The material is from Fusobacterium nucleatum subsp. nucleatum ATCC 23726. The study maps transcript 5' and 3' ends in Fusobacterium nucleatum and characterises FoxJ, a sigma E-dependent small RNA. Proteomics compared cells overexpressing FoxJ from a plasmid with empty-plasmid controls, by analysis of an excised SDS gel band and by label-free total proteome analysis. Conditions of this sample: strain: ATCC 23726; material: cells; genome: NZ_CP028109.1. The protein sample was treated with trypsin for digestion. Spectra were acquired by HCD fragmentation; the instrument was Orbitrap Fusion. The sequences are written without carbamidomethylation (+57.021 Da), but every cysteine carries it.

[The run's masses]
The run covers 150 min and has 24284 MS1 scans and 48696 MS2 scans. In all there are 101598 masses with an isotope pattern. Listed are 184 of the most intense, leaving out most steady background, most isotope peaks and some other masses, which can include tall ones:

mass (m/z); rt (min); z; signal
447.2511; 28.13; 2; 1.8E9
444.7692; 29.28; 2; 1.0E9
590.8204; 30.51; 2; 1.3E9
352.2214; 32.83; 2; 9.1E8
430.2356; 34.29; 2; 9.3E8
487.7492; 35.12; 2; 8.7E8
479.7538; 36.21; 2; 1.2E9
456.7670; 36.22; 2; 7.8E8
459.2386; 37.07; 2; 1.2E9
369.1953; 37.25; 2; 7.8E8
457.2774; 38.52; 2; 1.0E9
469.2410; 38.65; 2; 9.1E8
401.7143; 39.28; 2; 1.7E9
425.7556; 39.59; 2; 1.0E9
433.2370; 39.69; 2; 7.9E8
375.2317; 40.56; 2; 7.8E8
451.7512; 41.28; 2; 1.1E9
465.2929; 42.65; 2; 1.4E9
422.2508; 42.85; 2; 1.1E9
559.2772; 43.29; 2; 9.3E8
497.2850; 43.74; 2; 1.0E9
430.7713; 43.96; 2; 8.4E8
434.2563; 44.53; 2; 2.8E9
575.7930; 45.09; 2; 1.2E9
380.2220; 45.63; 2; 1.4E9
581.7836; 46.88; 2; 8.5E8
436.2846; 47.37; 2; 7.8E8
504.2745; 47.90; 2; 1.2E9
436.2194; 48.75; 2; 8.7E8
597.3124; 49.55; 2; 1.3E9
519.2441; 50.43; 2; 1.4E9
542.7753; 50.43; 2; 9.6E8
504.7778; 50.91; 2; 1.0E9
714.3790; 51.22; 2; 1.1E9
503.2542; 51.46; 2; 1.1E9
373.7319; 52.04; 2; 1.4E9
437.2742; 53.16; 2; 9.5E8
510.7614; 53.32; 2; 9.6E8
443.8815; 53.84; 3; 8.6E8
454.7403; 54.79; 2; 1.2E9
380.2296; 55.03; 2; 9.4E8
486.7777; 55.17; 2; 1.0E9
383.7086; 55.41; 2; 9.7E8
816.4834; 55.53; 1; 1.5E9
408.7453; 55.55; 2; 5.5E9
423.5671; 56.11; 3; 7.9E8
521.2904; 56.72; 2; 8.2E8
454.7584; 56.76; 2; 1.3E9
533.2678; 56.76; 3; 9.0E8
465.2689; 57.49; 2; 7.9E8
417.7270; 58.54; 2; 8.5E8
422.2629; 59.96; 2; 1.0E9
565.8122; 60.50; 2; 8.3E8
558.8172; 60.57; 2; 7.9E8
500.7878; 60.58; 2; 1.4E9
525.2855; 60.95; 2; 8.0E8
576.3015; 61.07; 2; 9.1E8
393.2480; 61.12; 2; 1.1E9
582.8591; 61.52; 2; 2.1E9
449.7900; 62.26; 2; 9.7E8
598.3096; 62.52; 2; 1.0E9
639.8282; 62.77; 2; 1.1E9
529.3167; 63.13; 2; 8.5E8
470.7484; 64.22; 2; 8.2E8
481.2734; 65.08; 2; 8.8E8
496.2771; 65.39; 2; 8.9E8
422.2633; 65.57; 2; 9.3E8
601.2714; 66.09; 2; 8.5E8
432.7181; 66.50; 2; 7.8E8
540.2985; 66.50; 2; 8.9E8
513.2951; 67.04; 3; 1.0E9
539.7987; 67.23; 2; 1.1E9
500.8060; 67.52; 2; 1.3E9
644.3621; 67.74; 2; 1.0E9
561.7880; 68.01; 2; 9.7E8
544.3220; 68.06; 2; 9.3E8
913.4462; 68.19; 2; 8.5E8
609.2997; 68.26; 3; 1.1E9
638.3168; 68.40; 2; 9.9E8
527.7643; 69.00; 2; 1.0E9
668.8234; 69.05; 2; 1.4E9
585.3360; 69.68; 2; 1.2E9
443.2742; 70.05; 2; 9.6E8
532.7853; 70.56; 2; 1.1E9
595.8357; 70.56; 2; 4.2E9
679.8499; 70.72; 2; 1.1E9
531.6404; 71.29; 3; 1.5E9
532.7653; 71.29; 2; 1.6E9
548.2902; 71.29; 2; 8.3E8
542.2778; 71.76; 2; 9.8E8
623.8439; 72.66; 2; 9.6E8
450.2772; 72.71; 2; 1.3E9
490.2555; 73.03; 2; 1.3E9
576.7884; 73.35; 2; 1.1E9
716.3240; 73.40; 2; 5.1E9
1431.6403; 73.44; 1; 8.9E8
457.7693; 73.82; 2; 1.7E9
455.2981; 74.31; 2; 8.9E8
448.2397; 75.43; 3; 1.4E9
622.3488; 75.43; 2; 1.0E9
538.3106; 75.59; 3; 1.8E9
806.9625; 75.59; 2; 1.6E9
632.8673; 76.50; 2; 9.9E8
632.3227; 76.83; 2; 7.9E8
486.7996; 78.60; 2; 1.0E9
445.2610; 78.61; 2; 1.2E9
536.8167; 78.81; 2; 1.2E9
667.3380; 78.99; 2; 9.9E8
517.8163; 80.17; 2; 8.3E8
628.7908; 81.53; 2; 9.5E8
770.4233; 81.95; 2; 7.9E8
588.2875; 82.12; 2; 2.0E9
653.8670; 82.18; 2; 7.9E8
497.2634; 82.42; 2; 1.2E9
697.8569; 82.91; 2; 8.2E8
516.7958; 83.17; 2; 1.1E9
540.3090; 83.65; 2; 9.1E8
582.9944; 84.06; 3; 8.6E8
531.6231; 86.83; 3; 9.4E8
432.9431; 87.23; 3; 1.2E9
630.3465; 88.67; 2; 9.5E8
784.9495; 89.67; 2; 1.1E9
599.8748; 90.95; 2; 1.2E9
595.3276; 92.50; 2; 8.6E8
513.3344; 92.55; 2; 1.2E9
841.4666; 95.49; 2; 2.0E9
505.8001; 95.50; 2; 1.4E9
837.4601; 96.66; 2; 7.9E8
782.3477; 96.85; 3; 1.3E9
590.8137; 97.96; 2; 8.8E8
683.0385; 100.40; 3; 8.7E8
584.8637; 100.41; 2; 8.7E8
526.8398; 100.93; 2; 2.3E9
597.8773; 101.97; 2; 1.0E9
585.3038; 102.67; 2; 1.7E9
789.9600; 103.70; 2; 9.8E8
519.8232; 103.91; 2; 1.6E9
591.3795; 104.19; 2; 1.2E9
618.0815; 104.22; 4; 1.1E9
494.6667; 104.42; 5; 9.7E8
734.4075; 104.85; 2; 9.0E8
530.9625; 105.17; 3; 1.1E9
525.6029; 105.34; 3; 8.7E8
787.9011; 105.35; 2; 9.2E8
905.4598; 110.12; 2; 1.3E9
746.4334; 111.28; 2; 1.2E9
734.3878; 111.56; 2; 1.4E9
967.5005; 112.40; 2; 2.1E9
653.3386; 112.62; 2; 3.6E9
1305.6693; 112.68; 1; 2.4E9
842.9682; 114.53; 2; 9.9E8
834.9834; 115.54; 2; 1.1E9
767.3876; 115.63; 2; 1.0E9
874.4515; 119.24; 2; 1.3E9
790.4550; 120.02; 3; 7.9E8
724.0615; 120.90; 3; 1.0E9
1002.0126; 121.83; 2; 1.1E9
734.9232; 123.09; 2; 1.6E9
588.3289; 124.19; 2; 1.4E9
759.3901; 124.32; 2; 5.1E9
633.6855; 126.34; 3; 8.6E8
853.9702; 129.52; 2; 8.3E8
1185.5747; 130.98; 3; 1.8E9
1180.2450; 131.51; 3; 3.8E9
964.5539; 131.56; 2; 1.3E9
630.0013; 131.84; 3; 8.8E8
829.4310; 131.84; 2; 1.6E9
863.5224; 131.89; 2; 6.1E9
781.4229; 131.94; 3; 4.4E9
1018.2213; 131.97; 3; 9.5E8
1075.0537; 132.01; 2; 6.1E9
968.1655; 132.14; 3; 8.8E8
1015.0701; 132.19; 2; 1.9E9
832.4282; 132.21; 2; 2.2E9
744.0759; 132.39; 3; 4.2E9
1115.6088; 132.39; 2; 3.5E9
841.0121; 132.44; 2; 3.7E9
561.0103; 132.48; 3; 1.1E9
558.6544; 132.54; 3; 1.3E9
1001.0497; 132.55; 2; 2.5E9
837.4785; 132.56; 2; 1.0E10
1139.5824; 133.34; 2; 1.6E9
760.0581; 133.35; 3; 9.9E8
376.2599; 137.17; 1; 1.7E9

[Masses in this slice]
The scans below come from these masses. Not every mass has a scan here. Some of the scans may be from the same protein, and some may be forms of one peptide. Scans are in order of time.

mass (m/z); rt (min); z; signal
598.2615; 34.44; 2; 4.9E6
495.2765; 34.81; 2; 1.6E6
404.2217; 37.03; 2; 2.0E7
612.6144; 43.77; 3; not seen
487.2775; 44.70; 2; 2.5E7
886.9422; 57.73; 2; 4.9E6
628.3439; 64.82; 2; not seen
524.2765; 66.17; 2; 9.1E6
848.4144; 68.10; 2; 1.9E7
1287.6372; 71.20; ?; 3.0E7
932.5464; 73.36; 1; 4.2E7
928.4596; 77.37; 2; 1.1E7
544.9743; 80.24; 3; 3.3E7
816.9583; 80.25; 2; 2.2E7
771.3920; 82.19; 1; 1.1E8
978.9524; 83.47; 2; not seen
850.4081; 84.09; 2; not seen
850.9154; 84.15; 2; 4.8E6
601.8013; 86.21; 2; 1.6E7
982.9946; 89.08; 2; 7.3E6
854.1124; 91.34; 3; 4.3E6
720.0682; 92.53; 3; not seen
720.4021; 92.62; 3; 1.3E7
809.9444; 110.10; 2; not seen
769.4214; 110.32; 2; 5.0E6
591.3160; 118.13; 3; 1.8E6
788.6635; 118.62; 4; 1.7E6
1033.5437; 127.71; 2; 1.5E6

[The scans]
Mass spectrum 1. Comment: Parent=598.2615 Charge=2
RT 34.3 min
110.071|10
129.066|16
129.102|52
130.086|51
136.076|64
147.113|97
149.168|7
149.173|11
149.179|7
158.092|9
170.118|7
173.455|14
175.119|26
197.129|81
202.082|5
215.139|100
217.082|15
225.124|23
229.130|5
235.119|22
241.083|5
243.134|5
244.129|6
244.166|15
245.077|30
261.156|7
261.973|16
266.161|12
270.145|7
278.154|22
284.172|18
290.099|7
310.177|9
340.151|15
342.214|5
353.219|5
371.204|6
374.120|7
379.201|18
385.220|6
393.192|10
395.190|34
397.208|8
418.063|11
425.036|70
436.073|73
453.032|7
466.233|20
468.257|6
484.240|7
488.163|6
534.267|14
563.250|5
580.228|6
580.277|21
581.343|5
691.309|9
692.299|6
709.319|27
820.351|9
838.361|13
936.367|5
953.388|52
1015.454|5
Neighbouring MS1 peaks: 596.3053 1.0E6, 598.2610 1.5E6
Proposed sequence: EIDEENSTMK (prob. 0.99)
Assigned peaks:
ion	m/z
y1-H2O	129.102
y1-NH3	130.086
y1	147.113
a2	215.139
b2-H2O	225.124
b2	243.134
y2	278.154
b3-H2O	340.151
internal-DEE	374.120
y3	379.201
y4	466.233
internal-DEEN	488.163
y5-NH3	563.250
y5	580.277
y6-H2O	691.309
y6	709.319
y7-H2O	820.351
y7	838.361
y8-NH3	936.367
y8	953.388

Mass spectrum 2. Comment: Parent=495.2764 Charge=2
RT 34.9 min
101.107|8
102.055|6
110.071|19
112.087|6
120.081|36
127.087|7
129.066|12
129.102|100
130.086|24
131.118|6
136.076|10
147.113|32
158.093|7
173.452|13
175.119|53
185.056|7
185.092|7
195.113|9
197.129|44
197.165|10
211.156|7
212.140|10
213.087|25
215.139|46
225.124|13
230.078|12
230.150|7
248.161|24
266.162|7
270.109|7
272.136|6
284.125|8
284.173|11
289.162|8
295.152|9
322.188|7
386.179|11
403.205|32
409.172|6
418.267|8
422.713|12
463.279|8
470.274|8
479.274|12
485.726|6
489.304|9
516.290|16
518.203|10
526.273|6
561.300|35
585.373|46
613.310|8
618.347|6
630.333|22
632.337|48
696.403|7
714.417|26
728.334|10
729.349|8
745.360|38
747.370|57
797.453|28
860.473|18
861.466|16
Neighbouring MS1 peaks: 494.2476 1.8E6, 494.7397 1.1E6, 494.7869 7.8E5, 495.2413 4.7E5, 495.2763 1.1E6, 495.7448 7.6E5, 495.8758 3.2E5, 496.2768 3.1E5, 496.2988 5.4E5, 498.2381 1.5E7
Proposed sequence: KM(ox)EPLTVR (prob. 0.99)
Assigned peaks:
ion	m/z
a1	101.107
immonium E	102.055
immonium R-NH3	112.087
y1-NH3	158.093
y1	175.119
b2-CH4SO	212.140
y7-NH3 2+	422.713
prec-CH4SO 2+	463.279
y5	585.373
y6-H2O	696.403
y6	714.417
y7-CH4SO	797.453
y7	861.466
Probable second peptide in the scan: KLEEAGLTK (2+, m/z 494.79): y1 147.113, y2 248.161, y4 418.267, y5 489.304, y6 618.347, y8 860.473

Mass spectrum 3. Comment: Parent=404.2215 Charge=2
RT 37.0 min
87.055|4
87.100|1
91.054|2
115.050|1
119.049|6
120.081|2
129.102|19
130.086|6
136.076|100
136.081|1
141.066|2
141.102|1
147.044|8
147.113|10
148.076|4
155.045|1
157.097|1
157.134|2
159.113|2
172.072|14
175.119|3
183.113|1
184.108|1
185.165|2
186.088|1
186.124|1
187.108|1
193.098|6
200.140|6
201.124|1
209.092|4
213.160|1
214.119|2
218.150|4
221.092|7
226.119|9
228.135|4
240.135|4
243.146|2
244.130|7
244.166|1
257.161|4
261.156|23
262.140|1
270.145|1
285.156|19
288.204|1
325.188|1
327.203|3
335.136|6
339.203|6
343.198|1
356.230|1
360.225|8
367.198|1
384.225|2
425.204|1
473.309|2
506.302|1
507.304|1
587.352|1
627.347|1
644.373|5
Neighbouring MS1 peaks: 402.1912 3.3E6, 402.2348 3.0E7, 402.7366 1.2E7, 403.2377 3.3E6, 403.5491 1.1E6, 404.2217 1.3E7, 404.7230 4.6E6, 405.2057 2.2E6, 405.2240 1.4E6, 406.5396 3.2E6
Proposed sequence: YGNLVNK (prob. 0.99)
Assigned peaks:
ion	m/z
immonium N	87.055
y1-H2O	129.102
y1-NH3	130.086
immonium Y	136.076
y1	147.113
internal-GN	172.072
internal-LV-CO	185.165
internal-VN-CO	186.124
a2	193.098
internal-NL-CO	200.140
internal-LV	213.160
internal-VN	214.119
b2	221.092
internal-NL	228.135
y2-H2O	243.146
y2-NH3	244.130
y2	261.156
internal-GNL	285.156
internal-NLV	327.203
b3	335.136
y3-NH3	343.198
y3	360.225
internal-GNLV	384.225
y4	473.309
y5	587.352
y6-NH3	627.347
y6	644.373

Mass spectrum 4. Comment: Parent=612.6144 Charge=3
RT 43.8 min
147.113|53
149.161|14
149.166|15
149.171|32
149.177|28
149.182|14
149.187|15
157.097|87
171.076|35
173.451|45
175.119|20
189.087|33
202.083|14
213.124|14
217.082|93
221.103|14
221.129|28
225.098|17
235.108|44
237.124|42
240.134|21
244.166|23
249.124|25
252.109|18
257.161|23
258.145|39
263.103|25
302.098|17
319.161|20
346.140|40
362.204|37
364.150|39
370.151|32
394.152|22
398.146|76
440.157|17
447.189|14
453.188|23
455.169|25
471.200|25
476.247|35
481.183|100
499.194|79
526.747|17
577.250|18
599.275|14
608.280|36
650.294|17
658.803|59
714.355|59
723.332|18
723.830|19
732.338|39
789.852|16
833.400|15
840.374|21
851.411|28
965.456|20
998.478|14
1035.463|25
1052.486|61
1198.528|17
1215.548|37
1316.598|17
Proposed sequence: GVTDFTYSNHTHNSQK (prob. 0.99)
Assigned peaks:
ion	m/z
y1	147.113
b2	157.097
internal-TD-CO	189.087
internal-SN	202.083
internal-TD	217.082
internal-FT-CO	221.129
internal-DF-CO	235.108
b3-H2O	240.134
internal-FT	249.124
internal-NH	252.109
y2-H2O	257.161
b3	258.145
internal-DF	263.103
internal-TDF-H2O	346.140
y3	362.204
internal-TDF	364.150
y4	476.247
y9 2+	526.747
y10-H2O 2+	599.275
y10 2+	608.280
y11-NH3 2+	650.294
y11 2+	658.803
y6	714.355
y12-H2O 2+	723.332
y12-NH3 2+	723.830
y12 2+	732.338
y13 2+	789.852
y7-H2O	833.400
y14 2+	840.374
y7	851.411
y8	965.456
y9-NH3	1035.463
y9	1052.486
y10-NH3	1198.528
y10	1215.548
y11	1316.598

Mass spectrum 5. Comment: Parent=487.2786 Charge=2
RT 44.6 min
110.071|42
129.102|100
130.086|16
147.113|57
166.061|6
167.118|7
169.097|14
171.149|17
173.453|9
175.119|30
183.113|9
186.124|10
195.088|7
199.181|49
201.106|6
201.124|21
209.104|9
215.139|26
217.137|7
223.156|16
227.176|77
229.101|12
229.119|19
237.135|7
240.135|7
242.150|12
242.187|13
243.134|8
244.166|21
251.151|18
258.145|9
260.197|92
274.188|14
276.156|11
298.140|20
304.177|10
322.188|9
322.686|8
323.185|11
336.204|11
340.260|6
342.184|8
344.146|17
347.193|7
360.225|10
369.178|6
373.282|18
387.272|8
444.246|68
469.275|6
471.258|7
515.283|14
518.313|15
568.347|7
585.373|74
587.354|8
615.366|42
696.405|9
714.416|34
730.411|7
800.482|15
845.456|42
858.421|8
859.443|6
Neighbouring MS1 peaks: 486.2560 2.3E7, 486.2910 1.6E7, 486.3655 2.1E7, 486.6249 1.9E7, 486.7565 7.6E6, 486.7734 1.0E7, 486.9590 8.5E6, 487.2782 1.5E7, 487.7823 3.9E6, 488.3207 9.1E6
Compared with scan 2, the neutral mass is about 16.00 Da lighter. Recurring here: scan 2's y1, y5 and y6. Shifted by that mass: scan 2's y7 to 845.456.
Proposed sequence: KMEPLTVR (prob. 0.99)
Assigned peaks:
ion	m/z
y1	175.119
y2	274.188
y5-NH3	568.347
y5	585.373
y6-H2O	696.405
y6	714.416
y7	845.456
Probable second peptide in the scan: IDDLAPAEK (2+, m/z 486.26): y1 147.113, b2 229.119, y2 276.156, b3 344.146, y3 347.193, y4 444.246, y5 515.283, y8 858.421

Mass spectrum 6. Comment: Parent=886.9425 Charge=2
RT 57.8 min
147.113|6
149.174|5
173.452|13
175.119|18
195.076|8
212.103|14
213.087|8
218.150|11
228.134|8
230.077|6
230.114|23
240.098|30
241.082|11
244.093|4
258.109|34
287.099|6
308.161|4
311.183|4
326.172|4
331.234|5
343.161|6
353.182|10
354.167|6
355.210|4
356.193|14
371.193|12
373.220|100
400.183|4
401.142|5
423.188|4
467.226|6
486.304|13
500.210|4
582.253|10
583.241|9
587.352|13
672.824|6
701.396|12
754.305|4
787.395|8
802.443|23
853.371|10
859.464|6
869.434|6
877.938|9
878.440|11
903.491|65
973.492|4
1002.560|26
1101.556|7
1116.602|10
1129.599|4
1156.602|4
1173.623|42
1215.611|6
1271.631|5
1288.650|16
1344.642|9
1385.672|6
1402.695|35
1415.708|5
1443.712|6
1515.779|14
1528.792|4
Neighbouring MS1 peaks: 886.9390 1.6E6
Proposed sequence: QEINDGNVTTNTIPTR (prob. 0.99)
Assigned peaks:
ion	m/z
y1	175.119
internal-IN	228.134
internal-ND	230.077
a2	230.114
b2-H2O	240.098
b2-NH3	241.082
b2	258.109
internal-NDG	287.099
internal-IND	343.161
b3-H2O	353.182
b3-NH3	354.167
y3-H2O	355.210
y3-NH3	356.193
b3	371.193
y3	373.220
internal-INDG	400.183
internal-NDGN	401.142
b4-H2O	467.226
y4	486.304
b5-H2O	582.253
b5-NH3	583.241
y5	587.352
y6	701.396
b7-NH3	754.305
y7	802.443
b8-NH3	853.371
prec-H2O 2+	877.938
prec-H2O 2+ isotope	878.440
y8	903.491
y9	1002.560
y10	1116.602
y11-NH3	1156.602
y11	1173.623
y12-NH3	1271.631
y12	1288.650
y13-NH3	1385.672
y13	1402.695
y14	1515.779

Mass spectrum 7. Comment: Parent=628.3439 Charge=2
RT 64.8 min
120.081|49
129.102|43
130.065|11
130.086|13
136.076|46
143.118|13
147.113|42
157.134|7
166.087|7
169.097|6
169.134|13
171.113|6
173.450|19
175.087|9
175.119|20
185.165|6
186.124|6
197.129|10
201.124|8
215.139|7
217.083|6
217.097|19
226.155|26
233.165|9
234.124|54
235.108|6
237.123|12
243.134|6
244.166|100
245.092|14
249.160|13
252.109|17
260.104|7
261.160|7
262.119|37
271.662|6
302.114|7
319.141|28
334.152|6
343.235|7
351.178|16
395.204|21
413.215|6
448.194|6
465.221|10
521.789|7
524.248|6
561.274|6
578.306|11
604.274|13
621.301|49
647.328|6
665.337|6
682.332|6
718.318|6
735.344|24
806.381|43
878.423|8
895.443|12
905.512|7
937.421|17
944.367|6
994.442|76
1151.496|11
Proposed sequence: VNHNLSFTVPK (prob. 0.99)
Assigned peaks:
ion	m/z
immonium F	120.081
y1-H2O	129.102
y1-NH3	130.086
y1	147.113
a2	186.124
y2-H2O	226.155
y2	244.166
b3-NH3	334.152
y3	343.235
b3	351.178
b4-NH3	448.194
b4	465.221
y9 2+	521.789
b5-NH3	561.274
b5	578.306
b6-H2O	647.328
b6	665.337
b8-H2O	895.443
y8	905.512
Probable second peptide in the scan: NFGMANPEGYR (2+, m/z 628.28): y1 175.119, b2 262.119, b3 319.141, y3 395.204, y4 524.248, y5 621.301, y6 735.344, y7 806.381, y8 937.421, y9 994.442

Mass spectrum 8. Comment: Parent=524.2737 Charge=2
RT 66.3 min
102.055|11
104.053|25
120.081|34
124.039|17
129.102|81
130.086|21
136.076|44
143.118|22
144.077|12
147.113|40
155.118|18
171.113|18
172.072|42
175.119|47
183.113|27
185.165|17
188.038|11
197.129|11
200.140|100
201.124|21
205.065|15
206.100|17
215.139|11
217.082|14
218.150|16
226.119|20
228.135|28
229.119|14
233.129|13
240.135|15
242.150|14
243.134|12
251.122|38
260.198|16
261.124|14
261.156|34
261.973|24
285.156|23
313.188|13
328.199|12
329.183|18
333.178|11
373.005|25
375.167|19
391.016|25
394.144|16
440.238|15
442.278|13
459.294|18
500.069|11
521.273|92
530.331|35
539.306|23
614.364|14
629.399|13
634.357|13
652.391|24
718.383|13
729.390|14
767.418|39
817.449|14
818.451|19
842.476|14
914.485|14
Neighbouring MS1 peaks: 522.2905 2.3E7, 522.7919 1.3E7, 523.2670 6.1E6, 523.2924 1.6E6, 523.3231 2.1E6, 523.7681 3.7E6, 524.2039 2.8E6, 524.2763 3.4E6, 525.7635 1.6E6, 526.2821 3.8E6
Proposed sequence: NGIEIPYNK (prob. 0.90)
Assigned peaks:
ion	m/z
immonium E	102.055
y1-H2O	129.102
y1-NH3	130.086
immonium Y	136.076
a2	144.077
y1	147.113
b2	172.072
y2	261.156
b3	285.156
internal-PYN	375.167
y4	521.273
y5	634.357

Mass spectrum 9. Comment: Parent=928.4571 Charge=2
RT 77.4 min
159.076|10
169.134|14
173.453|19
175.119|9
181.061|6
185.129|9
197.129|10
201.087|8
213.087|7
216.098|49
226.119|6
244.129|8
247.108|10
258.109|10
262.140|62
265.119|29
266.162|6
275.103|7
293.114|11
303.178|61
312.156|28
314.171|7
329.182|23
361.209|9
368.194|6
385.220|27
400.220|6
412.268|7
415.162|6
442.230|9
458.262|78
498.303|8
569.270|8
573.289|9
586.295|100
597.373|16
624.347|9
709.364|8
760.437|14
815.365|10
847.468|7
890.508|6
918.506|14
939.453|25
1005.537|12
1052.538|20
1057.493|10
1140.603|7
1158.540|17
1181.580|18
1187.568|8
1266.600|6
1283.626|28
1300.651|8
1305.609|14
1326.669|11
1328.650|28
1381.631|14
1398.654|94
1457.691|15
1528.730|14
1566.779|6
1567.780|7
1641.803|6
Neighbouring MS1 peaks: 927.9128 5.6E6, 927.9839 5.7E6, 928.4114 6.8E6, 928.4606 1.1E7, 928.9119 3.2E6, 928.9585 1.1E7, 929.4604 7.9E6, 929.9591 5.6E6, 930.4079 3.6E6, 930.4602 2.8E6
Proposed sequence: RLDLVYSASYDDPVDK (prob. 0.99)
Assigned peaks:
ion	m/z
y2-H2O	244.129
y2	262.140
internal-DPV	312.156
y3	361.209
b3-NH3	368.194
b3	385.220
y4	458.262
b4	498.303
y5	573.289
b5	597.373
b6	760.437
b7	847.468
a8	890.508
b8	918.506
b9	1005.537
b11-NH3	1266.600
b11	1283.626
b12-NH3	1381.631
b12	1398.654
Probable second peptide in the scan: SQLAEFEITEENYRK (2+, m/z 928.96): b2 216.098, b3 329.182, b4 400.220, y5 709.364, y7 939.453, y8 1052.538, y9 1181.580, y10 1328.650, y11 1457.691, y12 1528.730, y13 1641.803

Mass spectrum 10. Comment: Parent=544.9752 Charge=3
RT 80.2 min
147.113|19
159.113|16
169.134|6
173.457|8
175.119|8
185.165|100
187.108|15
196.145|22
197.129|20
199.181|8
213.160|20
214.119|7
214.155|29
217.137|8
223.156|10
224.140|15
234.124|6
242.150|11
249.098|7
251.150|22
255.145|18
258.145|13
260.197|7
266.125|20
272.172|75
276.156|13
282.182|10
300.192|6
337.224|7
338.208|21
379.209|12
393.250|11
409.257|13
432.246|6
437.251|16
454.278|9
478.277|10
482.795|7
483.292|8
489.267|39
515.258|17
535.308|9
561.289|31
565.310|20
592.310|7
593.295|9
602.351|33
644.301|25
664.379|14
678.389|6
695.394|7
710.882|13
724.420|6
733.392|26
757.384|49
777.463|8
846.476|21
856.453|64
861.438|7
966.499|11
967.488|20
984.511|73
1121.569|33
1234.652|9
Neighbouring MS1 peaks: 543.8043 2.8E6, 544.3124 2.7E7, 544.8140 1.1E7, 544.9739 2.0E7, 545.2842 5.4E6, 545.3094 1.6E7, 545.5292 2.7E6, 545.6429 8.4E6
Proposed sequence: VISVLHQVIENEPR (prob. 0.99)
Assigned peaks:
ion	m/z
internal-SV-CO	159.113
y1	175.119
a2	185.165
internal-SV	187.108
b2	213.160
internal-LH-CO	223.156
internal-LH	251.150
y2-NH3	255.145
internal-HQ	266.125
y2	272.172
b3-H2O	282.182
b3	300.192
internal-LHQ	379.209
internal-SVLH	437.251
internal-VLHQ	478.277
y4	515.258
y9 2+	561.289
y5	644.301
y12 2+	710.882
y6	757.384
b7	777.463
y7	856.453
y8-H2O	966.499
y8-NH3	967.488
y8	984.511
y9	1121.569
y10	1234.652

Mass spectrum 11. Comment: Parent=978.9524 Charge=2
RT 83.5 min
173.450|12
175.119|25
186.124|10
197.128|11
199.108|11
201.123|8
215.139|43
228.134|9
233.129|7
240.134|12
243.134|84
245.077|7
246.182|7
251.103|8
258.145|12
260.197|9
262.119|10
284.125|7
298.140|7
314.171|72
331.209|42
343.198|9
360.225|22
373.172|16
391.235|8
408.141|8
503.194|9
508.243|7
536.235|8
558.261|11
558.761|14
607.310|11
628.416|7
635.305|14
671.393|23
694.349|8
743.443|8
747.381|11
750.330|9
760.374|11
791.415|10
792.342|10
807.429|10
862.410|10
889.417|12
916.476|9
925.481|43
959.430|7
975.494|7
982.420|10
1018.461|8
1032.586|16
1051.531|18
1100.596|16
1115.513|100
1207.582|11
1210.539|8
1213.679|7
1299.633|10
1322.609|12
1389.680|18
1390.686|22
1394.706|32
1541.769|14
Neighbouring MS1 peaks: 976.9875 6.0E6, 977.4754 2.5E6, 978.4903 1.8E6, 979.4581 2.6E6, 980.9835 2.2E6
Proposed sequence: KEDYVDTMLDCNINVK (prob. 0.99)
Assigned peaks:
ion	m/z
b2-H2O	240.134
y2	246.182
b2	258.145
y3-NH3	343.198
y3	360.225
b3	373.172
a4	508.243
b4	536.235
a5	607.310
b5	635.305
y6	747.381
b6	750.330
y7	862.410
y8	975.494
b8	982.420
y10	1207.582
b10	1210.539
y11	1322.609

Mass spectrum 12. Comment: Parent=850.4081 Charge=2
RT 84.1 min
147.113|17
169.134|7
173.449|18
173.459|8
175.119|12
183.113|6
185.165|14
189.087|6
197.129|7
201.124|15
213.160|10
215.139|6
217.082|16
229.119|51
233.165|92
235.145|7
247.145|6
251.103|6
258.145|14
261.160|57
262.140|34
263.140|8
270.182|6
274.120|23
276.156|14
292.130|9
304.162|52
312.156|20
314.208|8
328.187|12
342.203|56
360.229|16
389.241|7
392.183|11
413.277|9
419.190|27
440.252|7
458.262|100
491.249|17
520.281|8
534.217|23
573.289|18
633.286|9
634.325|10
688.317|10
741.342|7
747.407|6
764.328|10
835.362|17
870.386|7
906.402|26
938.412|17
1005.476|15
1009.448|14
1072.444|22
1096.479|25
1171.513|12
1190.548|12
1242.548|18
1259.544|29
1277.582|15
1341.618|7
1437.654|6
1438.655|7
Compared with scan 9, the neutral mass is about 156.10 Da lighter. The peaks in common include scan 9's y2, y4 and y5. Moved by the same mass: that scan's b3 to 229.119 (b2 here), b4 to 342.203 (b3 here), b12 to 1242.548 (b11 here).
Proposed sequence: LDLVYSASYDDPVDK (prob. 0.99)
Assigned peaks:
ion	m/z
y1	147.113
a2	201.124
b2	229.119
y2	262.140
internal-DPV	312.156
a3	314.208
internal-DLV	328.187
b3	342.203
y4-H2O	440.252
y4	458.262
internal-DLVY	491.249
y5	573.289
y6	688.317
y8	938.412
y9	1009.448
y10	1096.479
b11	1242.548
y11	1259.544
Probable second peptide in the scan: FITDTDEQINMIEK (2+, m/z 848.91): b2 261.160, y2 276.156, y3 389.241, y4 520.281, y5 634.325, y6 747.407

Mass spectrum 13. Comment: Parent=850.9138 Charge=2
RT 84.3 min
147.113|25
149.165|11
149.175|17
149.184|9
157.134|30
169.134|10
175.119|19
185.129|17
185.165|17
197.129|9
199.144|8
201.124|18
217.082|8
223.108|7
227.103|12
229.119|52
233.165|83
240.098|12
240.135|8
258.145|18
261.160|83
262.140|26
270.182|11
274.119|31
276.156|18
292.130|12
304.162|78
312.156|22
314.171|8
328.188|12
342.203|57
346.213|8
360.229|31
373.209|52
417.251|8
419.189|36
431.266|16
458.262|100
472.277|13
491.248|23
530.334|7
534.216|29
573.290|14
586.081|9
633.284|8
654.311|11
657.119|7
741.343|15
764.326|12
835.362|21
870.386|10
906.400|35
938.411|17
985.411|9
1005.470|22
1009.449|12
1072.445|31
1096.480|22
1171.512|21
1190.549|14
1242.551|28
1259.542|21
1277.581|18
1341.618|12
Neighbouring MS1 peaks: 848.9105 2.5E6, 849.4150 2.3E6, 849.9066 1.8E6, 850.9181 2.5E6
Proposed sequence: LDLVYSASYDDPVDK picked at isotope +1 (prob. 0.99)
Assigned peaks:
ion	m/z
y1	147.113
a2	201.124
b2	229.119
y2	262.140
internal-DPV	312.156
internal-DLV	328.188
b3	342.203
y4	458.262
internal-DLVY	491.248
y5	573.290
y8	938.411
y9	1009.449
y10	1096.480
b11	1242.551
y11	1259.542

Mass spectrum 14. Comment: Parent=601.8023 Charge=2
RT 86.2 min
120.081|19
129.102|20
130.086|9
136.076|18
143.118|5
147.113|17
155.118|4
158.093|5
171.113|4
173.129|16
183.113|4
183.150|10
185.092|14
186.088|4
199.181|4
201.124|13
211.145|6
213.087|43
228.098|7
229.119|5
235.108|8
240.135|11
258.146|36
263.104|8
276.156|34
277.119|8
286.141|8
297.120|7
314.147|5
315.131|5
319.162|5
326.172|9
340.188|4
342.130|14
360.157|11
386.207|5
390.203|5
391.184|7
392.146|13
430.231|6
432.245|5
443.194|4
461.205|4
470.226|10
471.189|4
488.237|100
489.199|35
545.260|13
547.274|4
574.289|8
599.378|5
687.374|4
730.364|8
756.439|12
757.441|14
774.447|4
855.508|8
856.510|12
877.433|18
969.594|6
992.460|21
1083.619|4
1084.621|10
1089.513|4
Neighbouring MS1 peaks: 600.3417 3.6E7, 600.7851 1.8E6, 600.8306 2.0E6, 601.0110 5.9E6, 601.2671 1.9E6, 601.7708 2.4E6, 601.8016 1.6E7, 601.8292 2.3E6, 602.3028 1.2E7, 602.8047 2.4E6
Proposed sequence: LPDFEIPDEK (prob. 0.99)
Assigned peaks:
ion	m/z
immonium F	120.081
y1-H2O	129.102
y1-NH3	130.086
y1	147.113
a2	183.150
internal-PD-CO	185.092
b2	211.145
internal-PD	213.087
internal-DF-CO	235.108
y2-H2O	258.146
internal-DF	263.104
y2	276.156
internal-FE	277.119
b3	326.172
internal-EIP	340.188
internal-PDE	342.130
internal-PDF	360.157
internal-FEI	390.203
y3	391.184
internal-DFE	392.146
y4-H2O	470.226
y4	488.237
internal-PDFE	489.199
y9 2+	545.260
y6	730.364
y7	877.433
y8	992.460
y9	1089.513
Probable second peptide in the scan: NAQLLIDIGDK (2+, m/z 600.34): b2 186.088, b3 314.147, y3 319.162, y4 432.245, y5 547.274

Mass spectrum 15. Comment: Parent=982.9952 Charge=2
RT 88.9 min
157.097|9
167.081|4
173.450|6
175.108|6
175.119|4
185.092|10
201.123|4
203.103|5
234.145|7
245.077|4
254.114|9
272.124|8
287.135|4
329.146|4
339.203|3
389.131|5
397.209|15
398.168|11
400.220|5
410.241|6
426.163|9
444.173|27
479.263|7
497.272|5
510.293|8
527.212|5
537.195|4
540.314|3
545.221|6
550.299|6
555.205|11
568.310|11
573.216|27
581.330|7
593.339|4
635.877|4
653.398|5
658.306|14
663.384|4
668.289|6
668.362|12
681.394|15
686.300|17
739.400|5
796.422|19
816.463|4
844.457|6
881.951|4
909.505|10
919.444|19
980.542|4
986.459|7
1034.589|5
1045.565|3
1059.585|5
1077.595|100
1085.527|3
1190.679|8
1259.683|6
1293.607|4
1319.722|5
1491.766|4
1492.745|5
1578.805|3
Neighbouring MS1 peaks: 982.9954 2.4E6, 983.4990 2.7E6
Proposed sequence: TTPSSGDEIPALGASALYSK (prob. 0.99)
Assigned peaks:
ion	m/z
a2	175.108
b2-H2O	185.092
b2	203.103
y2	234.145
internal-DE	245.077
internal-PSS-H2O	254.114
internal-PSS	272.124
internal-GASA	287.135
internal-PSSG	329.146
internal-PALG	339.203
internal-SGDE	389.131
y3	397.209
internal-PALGA	410.241
internal-PSSGD	444.173
internal-PALGAS	497.272
y4	510.293
internal-PSSGDE	573.216
y5	581.330
y6	668.362
y7	739.400
y8	796.422
y18 2+	881.951
y9	909.505
y10	980.542
y11-H2O	1059.585
y11	1077.595
y12	1190.679
y13	1319.722
y15	1491.766
y16	1578.805

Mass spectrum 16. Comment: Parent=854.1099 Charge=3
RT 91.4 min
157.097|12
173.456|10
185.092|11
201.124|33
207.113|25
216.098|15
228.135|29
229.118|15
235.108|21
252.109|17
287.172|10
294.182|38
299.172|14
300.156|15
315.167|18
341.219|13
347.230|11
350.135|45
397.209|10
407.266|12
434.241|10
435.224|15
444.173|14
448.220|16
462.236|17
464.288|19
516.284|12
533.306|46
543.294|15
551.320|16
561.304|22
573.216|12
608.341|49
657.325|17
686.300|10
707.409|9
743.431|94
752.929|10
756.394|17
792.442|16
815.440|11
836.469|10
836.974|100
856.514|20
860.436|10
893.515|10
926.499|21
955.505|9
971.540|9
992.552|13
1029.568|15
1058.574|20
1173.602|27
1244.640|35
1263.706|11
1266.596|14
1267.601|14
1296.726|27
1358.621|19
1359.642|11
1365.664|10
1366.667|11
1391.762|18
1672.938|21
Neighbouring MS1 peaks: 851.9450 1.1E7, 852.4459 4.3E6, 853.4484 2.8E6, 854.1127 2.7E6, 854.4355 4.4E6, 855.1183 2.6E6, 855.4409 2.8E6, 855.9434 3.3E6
Proposed sequence: TTPSSGDEIPALGASALYSK(me)NITPR (prob. 0.35)
Assigned peaks:
ion	m/z
b2-H2O	185.092
b3	300.156
y14 2+	752.929
y16 2+	836.974
y17 2+	893.515
y8	992.552
y11	1263.706
y13	1391.762
y16	1672.938

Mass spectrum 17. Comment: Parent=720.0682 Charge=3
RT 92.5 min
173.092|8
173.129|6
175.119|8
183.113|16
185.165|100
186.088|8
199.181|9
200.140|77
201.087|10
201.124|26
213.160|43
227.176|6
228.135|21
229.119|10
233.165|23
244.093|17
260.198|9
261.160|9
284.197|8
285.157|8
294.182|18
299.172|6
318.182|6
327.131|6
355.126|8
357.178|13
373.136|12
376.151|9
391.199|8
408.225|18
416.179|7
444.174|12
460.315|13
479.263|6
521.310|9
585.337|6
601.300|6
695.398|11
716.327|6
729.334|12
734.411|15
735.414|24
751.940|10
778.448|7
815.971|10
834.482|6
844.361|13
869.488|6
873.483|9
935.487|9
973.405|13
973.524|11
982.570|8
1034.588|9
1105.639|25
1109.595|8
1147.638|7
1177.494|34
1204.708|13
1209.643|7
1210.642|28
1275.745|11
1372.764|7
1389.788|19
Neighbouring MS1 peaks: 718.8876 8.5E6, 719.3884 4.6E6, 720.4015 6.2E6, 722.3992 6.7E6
Proposed sequence: VIAEEGAINAVANKSGIINFK (prob. 0.90)
Assigned peaks:
ion	m/z
a2	185.165
b2	213.160
y4 2+	261.160
b3	284.197
internal-NAV	285.157
y2	294.182
internal-AIN	299.172
y3-NH3	391.199
y3	408.225
y4	521.310
y7	778.448
y17 2+	873.483
y19 2+	973.524
Probable second peptide in the scan: LFGFEDNNYYR (2+, m/z 719.33): y1 175.119, b3 318.182, y5 729.334, y6 844.361, y7 973.405, y9 1177.494

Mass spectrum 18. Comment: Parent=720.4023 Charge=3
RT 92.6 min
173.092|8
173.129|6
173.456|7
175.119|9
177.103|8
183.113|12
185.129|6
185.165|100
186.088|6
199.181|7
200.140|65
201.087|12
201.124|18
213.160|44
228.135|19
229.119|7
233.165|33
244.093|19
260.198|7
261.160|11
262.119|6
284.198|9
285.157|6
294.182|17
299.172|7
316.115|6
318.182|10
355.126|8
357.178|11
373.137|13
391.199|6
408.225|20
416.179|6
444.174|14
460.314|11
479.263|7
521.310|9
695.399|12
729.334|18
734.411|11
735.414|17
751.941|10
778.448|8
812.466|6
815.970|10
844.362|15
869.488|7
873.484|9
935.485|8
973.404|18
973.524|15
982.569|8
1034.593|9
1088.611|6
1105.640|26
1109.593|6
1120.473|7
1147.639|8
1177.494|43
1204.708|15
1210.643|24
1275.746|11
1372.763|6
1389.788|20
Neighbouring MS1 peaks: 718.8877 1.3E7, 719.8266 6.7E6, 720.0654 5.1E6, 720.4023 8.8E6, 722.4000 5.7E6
Proposed sequence: VIAEEGAINAVANKSGIINFK picked at isotope +1 (prob. 0.90)
Assigned peaks:
ion	m/z
a2	185.165
b2	213.160
y4 2+	261.160
b3	284.198
internal-NAV	285.157
y2	294.182
internal-AIN	299.172
internal-EEG	316.115
y3-NH3	391.199
y3	408.225
y4	521.310
y7	778.448
y17 2+	873.484
y19 2+	973.524

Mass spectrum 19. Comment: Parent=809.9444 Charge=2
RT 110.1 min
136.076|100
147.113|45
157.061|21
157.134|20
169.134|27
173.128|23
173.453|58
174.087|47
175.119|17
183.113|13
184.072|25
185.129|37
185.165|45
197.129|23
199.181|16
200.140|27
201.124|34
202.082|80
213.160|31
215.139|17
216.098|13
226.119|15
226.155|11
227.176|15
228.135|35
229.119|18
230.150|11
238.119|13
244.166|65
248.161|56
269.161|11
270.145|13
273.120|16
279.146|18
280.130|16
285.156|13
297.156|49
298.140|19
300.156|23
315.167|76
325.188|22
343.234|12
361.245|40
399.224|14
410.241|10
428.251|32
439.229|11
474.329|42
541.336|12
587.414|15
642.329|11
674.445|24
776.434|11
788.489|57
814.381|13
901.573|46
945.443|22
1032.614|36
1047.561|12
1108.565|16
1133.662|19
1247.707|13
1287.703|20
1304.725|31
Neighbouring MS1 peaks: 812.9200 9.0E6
Proposed sequence: NSLGNTMINSLLLTK (prob. 0.99)
Assigned peaks:
ion	m/z
y1	147.113
internal-SL-CO	173.128
a2	174.087
internal-SL-H2O	183.113
b2-H2O	184.072
internal-LT-H2O	197.129
internal-LL-CO	199.181
internal-IN-CO	200.140
internal-SL	201.124
b2	202.082
internal-LT	215.139
internal-NT	216.098
internal-LL	227.176
internal-IN	228.135
y2-H2O	230.150
y2	248.161
internal-GNT	273.120
internal-LGN	285.156
b3-H2O	297.156
b3-NH3	298.140
b3	315.167
y3-H2O	343.234
y3	361.245
internal-INSL	428.251
y4	474.329
y5	587.414
y6	674.445
y7	788.489
b8-NH3	814.381
y8	901.573
b9	945.443
y9	1032.614
y10	1133.662
y11	1247.707
y12-NH3	1287.703
y12	1304.725

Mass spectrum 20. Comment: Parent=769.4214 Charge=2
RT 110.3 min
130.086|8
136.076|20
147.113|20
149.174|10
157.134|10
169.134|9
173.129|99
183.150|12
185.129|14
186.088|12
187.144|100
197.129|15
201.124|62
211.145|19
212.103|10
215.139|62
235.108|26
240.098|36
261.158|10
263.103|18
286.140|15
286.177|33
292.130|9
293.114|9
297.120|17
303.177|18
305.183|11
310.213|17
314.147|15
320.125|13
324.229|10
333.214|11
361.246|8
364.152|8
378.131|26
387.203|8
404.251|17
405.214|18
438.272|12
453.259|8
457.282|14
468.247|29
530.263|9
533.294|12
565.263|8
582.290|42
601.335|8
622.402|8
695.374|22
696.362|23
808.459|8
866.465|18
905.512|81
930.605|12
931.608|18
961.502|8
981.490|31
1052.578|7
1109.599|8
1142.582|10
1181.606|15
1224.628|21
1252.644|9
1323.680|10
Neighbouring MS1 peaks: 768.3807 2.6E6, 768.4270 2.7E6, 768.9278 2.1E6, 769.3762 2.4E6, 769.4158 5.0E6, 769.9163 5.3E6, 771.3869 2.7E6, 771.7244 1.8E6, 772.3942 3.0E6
Proposed sequence: SLLN(deam)GFPLINYGTK (prob. 0.90)
Assigned peaks:
ion	m/z
y1-NH3	130.086
immonium Y	136.076
y1	147.113
a2	173.129
b2	201.124
internal-LN(deam)G	286.140
y3	305.183
internal-N(deam)GF	320.125
internal-PLI	324.229
internal-PLIN	438.272
y8 2+	453.259
y4	468.247
y5-NH3	565.263
y5	582.290
internal-PLINY	601.335
y6	695.374
y7	808.459
y8	905.512
y9	1052.578
y10	1109.599
y11	1224.628

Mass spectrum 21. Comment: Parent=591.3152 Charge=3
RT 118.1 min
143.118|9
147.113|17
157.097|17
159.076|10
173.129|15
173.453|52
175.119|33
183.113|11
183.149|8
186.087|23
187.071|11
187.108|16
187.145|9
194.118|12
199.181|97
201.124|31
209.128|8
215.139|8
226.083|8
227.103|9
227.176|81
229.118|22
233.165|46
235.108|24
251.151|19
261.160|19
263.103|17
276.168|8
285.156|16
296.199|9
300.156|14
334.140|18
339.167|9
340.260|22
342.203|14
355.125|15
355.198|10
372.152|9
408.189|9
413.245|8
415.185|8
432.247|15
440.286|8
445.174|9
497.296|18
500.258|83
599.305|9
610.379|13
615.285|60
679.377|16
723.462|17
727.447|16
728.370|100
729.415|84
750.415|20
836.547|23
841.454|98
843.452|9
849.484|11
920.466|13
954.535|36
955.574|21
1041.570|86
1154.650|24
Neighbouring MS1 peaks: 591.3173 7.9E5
Proposed sequence: VGQADFLSIIIDSHTR (prob. 0.99)
Assigned peaks:
ion	m/z
b2	157.097
y1	175.119
y2	276.168
b3	285.156
internal-ADF	334.140
b4-NH3	339.167
internal-III	340.260
internal-IID	342.203
internal-GQAD	372.152
y4	500.258
y5	615.285
y6	728.370
y7	841.454
y8	954.535
y9	1041.570
y10	1154.650

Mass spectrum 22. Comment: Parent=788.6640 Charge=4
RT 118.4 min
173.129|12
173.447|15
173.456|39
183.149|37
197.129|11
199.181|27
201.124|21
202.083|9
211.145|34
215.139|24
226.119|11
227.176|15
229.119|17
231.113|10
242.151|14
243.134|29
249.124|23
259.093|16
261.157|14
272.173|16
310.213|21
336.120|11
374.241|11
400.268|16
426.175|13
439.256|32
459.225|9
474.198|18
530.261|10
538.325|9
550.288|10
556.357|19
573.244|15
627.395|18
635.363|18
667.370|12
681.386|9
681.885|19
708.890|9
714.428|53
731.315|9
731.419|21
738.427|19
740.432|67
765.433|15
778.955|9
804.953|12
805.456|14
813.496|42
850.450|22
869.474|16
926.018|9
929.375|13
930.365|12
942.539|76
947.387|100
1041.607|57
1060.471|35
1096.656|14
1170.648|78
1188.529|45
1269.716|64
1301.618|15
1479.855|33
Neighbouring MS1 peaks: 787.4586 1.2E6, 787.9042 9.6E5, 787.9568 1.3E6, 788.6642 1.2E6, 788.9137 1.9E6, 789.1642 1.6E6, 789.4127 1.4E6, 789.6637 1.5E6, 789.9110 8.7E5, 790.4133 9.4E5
Proposed sequence: NSSHFGTTDLQLIEEPIVEVEVSAGVKPR (prob. 0.99)
Assigned peaks:
ion	m/z
internal-PI-CO	183.149
internal-LI-CO	199.181
internal-DL-CO	201.124
b2	202.083
internal-PI	211.145
internal-IE-CO	215.139
internal-LI	227.176
internal-DL	229.119
internal-LQ	242.151
internal-IE	243.134
internal-EE	259.093
y2	272.173
internal-PIV	310.213
y3	400.268
b4	426.175
internal-EPIV	439.256
b9 2+	474.198
internal-PIVEV	538.325
y5	556.357
b5	573.244
y6	627.395
y12 2+	635.363
internal-PIVEVE	667.370
y7	714.428
b7	731.315
y14 2+	740.432
y15 2+	804.953
y15 2+ isotope	805.456
y8	813.496
y16 2+	869.474
y17 2+	926.018
b9-H2O	929.375
b9-NH3	930.365
y9	942.539
b9	947.387
y10	1041.607
b10	1060.471
y11	1170.648
b11	1188.529
y12	1269.716
b12	1301.618
y14	1479.855

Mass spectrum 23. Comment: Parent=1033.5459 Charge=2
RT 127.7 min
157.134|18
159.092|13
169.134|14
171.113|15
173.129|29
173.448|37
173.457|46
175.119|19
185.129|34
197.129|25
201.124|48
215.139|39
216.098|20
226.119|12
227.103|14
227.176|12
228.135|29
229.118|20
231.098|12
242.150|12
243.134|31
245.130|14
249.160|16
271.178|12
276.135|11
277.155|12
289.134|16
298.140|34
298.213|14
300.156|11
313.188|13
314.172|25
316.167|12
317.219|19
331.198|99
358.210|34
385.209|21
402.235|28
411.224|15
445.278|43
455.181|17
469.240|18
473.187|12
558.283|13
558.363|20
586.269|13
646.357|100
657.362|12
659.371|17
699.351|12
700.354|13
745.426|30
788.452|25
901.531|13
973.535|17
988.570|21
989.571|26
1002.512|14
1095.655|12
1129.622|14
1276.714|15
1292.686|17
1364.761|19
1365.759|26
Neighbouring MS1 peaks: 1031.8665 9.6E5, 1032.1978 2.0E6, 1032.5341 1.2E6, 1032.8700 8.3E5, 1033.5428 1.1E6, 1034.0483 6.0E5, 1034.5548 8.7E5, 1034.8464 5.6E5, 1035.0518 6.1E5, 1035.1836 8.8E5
Proposed sequence: AIIEAFEYGVLDVPFAPSK (prob. 0.99)
Assigned peaks:
ion	m/z
a2	157.134
b2	185.129
b3	298.213
y3-H2O	313.188
y3-NH3	314.172
internal-PFA	316.167
y3	331.198
y4-NH3	385.209
y4	402.235
y6	646.357
y7	745.426
y9	973.535
y11	1129.622
y12	1292.686

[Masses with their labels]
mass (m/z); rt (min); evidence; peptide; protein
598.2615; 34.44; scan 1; EIDEENSTMK; Autotransporter beta-domain protein (D5RBA3)
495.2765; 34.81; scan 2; KM(ox)EPLTVR; Autotransporter beta-domain protein (D5RBA3)
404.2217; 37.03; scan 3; YGNLVNK; Autotransporter beta-domain protein (D5RBA3)
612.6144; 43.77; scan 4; GVTDFTYSNHTHNSQK; Autotransporter beta-domain protein (D5RBA3)
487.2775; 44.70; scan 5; KMEPLTVR; Autotransporter beta-domain protein (D5RBA3)
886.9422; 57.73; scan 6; QEINDGNVTTNTIPTR; Autotransporter beta-domain protein (D5RBA3)
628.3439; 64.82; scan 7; VNHNLSFTVPK; Autotransporter beta-domain protein (D5RBA3)
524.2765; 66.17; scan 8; NGIEIPYNK; Transporter, small conductance mechanosensitive ion channel MscS family protein (D5RAM7)
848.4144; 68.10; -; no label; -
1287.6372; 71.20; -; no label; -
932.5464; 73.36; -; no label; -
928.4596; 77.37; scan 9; RLDLVYSASYDDPVDK; Transporter, small conductance mechanosensitive ion channel MscS family protein (D5RAM7)
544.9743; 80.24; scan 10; VISVLHQVIENEPR; Transporter, small conductance mechanosensitive ion channel MscS family protein (D5RAM7)
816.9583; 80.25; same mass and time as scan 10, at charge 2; VISVLHQVIENEPR; Transporter, small conductance mechanosensitive ion channel MscS family protein (D5RAM7)
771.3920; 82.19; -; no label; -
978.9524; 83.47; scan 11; KEDYVDTMLDCNINVK; Transporter, small conductance mechanosensitive ion channel MscS family protein (D5RAM7)
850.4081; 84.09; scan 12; LDLVYSASYDDPVDK; Transporter, small conductance mechanosensitive ion channel MscS family protein (D5RAM7)
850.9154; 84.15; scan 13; LDLVYSASYDDPVDK picked at isotope +1; Transporter, small conductance mechanosensitive ion channel MscS family protein (D5RAM7)
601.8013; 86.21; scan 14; LPDFEIPDEK; Autotransporter beta-domain protein (D5RBA3)
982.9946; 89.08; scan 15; TTPSSGDEIPALGASALYSK; Autotransporter beta-domain protein (D5RBA3)
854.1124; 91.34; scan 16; TTPSSGDEIPALGASALYSK(me)NITPR (only a guess); Autotransporter beta-domain protein (D5RBA3), if the peptide is right
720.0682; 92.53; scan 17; VIAEEGAINAVANKSGIINFK; a variant or close relative of Autotransporter beta-domain protein (D5RBA3)
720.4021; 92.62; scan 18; VIAEEGAINAVANKSGIINFK picked at isotope +1; a variant or close relative of Autotransporter beta-domain protein (D5RBA3)
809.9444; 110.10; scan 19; NSLGNTMINSLLLTK; glmE
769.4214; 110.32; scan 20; SLLN(deam)GFPLINYGTK; glmE
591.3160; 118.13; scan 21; VGQADFLSIIIDSHTR; glmE
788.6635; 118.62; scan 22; NSSHFGTTDLQLIEEPIVEVEVSAGVKPR; Autotransporter beta-domain protein (D5RBA3)
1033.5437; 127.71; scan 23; AIIEAFEYGVLDVPFAPSK; glmE

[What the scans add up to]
- Scans 1, 2, 3, 4, 5, 6, 7, 14, 15, 17, 18 and 22: 10 peptides of Autotransporter beta-domain protein (HMPREF0397_0488, D5RBA3) or of its close relatives. Scan 16 may belong here too.
- Scans 8, 9, 10, 11, 12 and 13: 5 peptides of Transporter, small conductance mechanosensitive ion channel MscS family protein (HMPREF0397_0262, D5RAM7). These scans cover residues 184-213, 245-260 and 266-274 of its 289 residues.
- Scans 19, 20, 21 and 23: 4 peptides of Glutamate mutase epsilon subunit (glmE, Q8RHY5). These scans cover residues 85-100, 120-133, 334-348 and 394-412 of its 485 residues.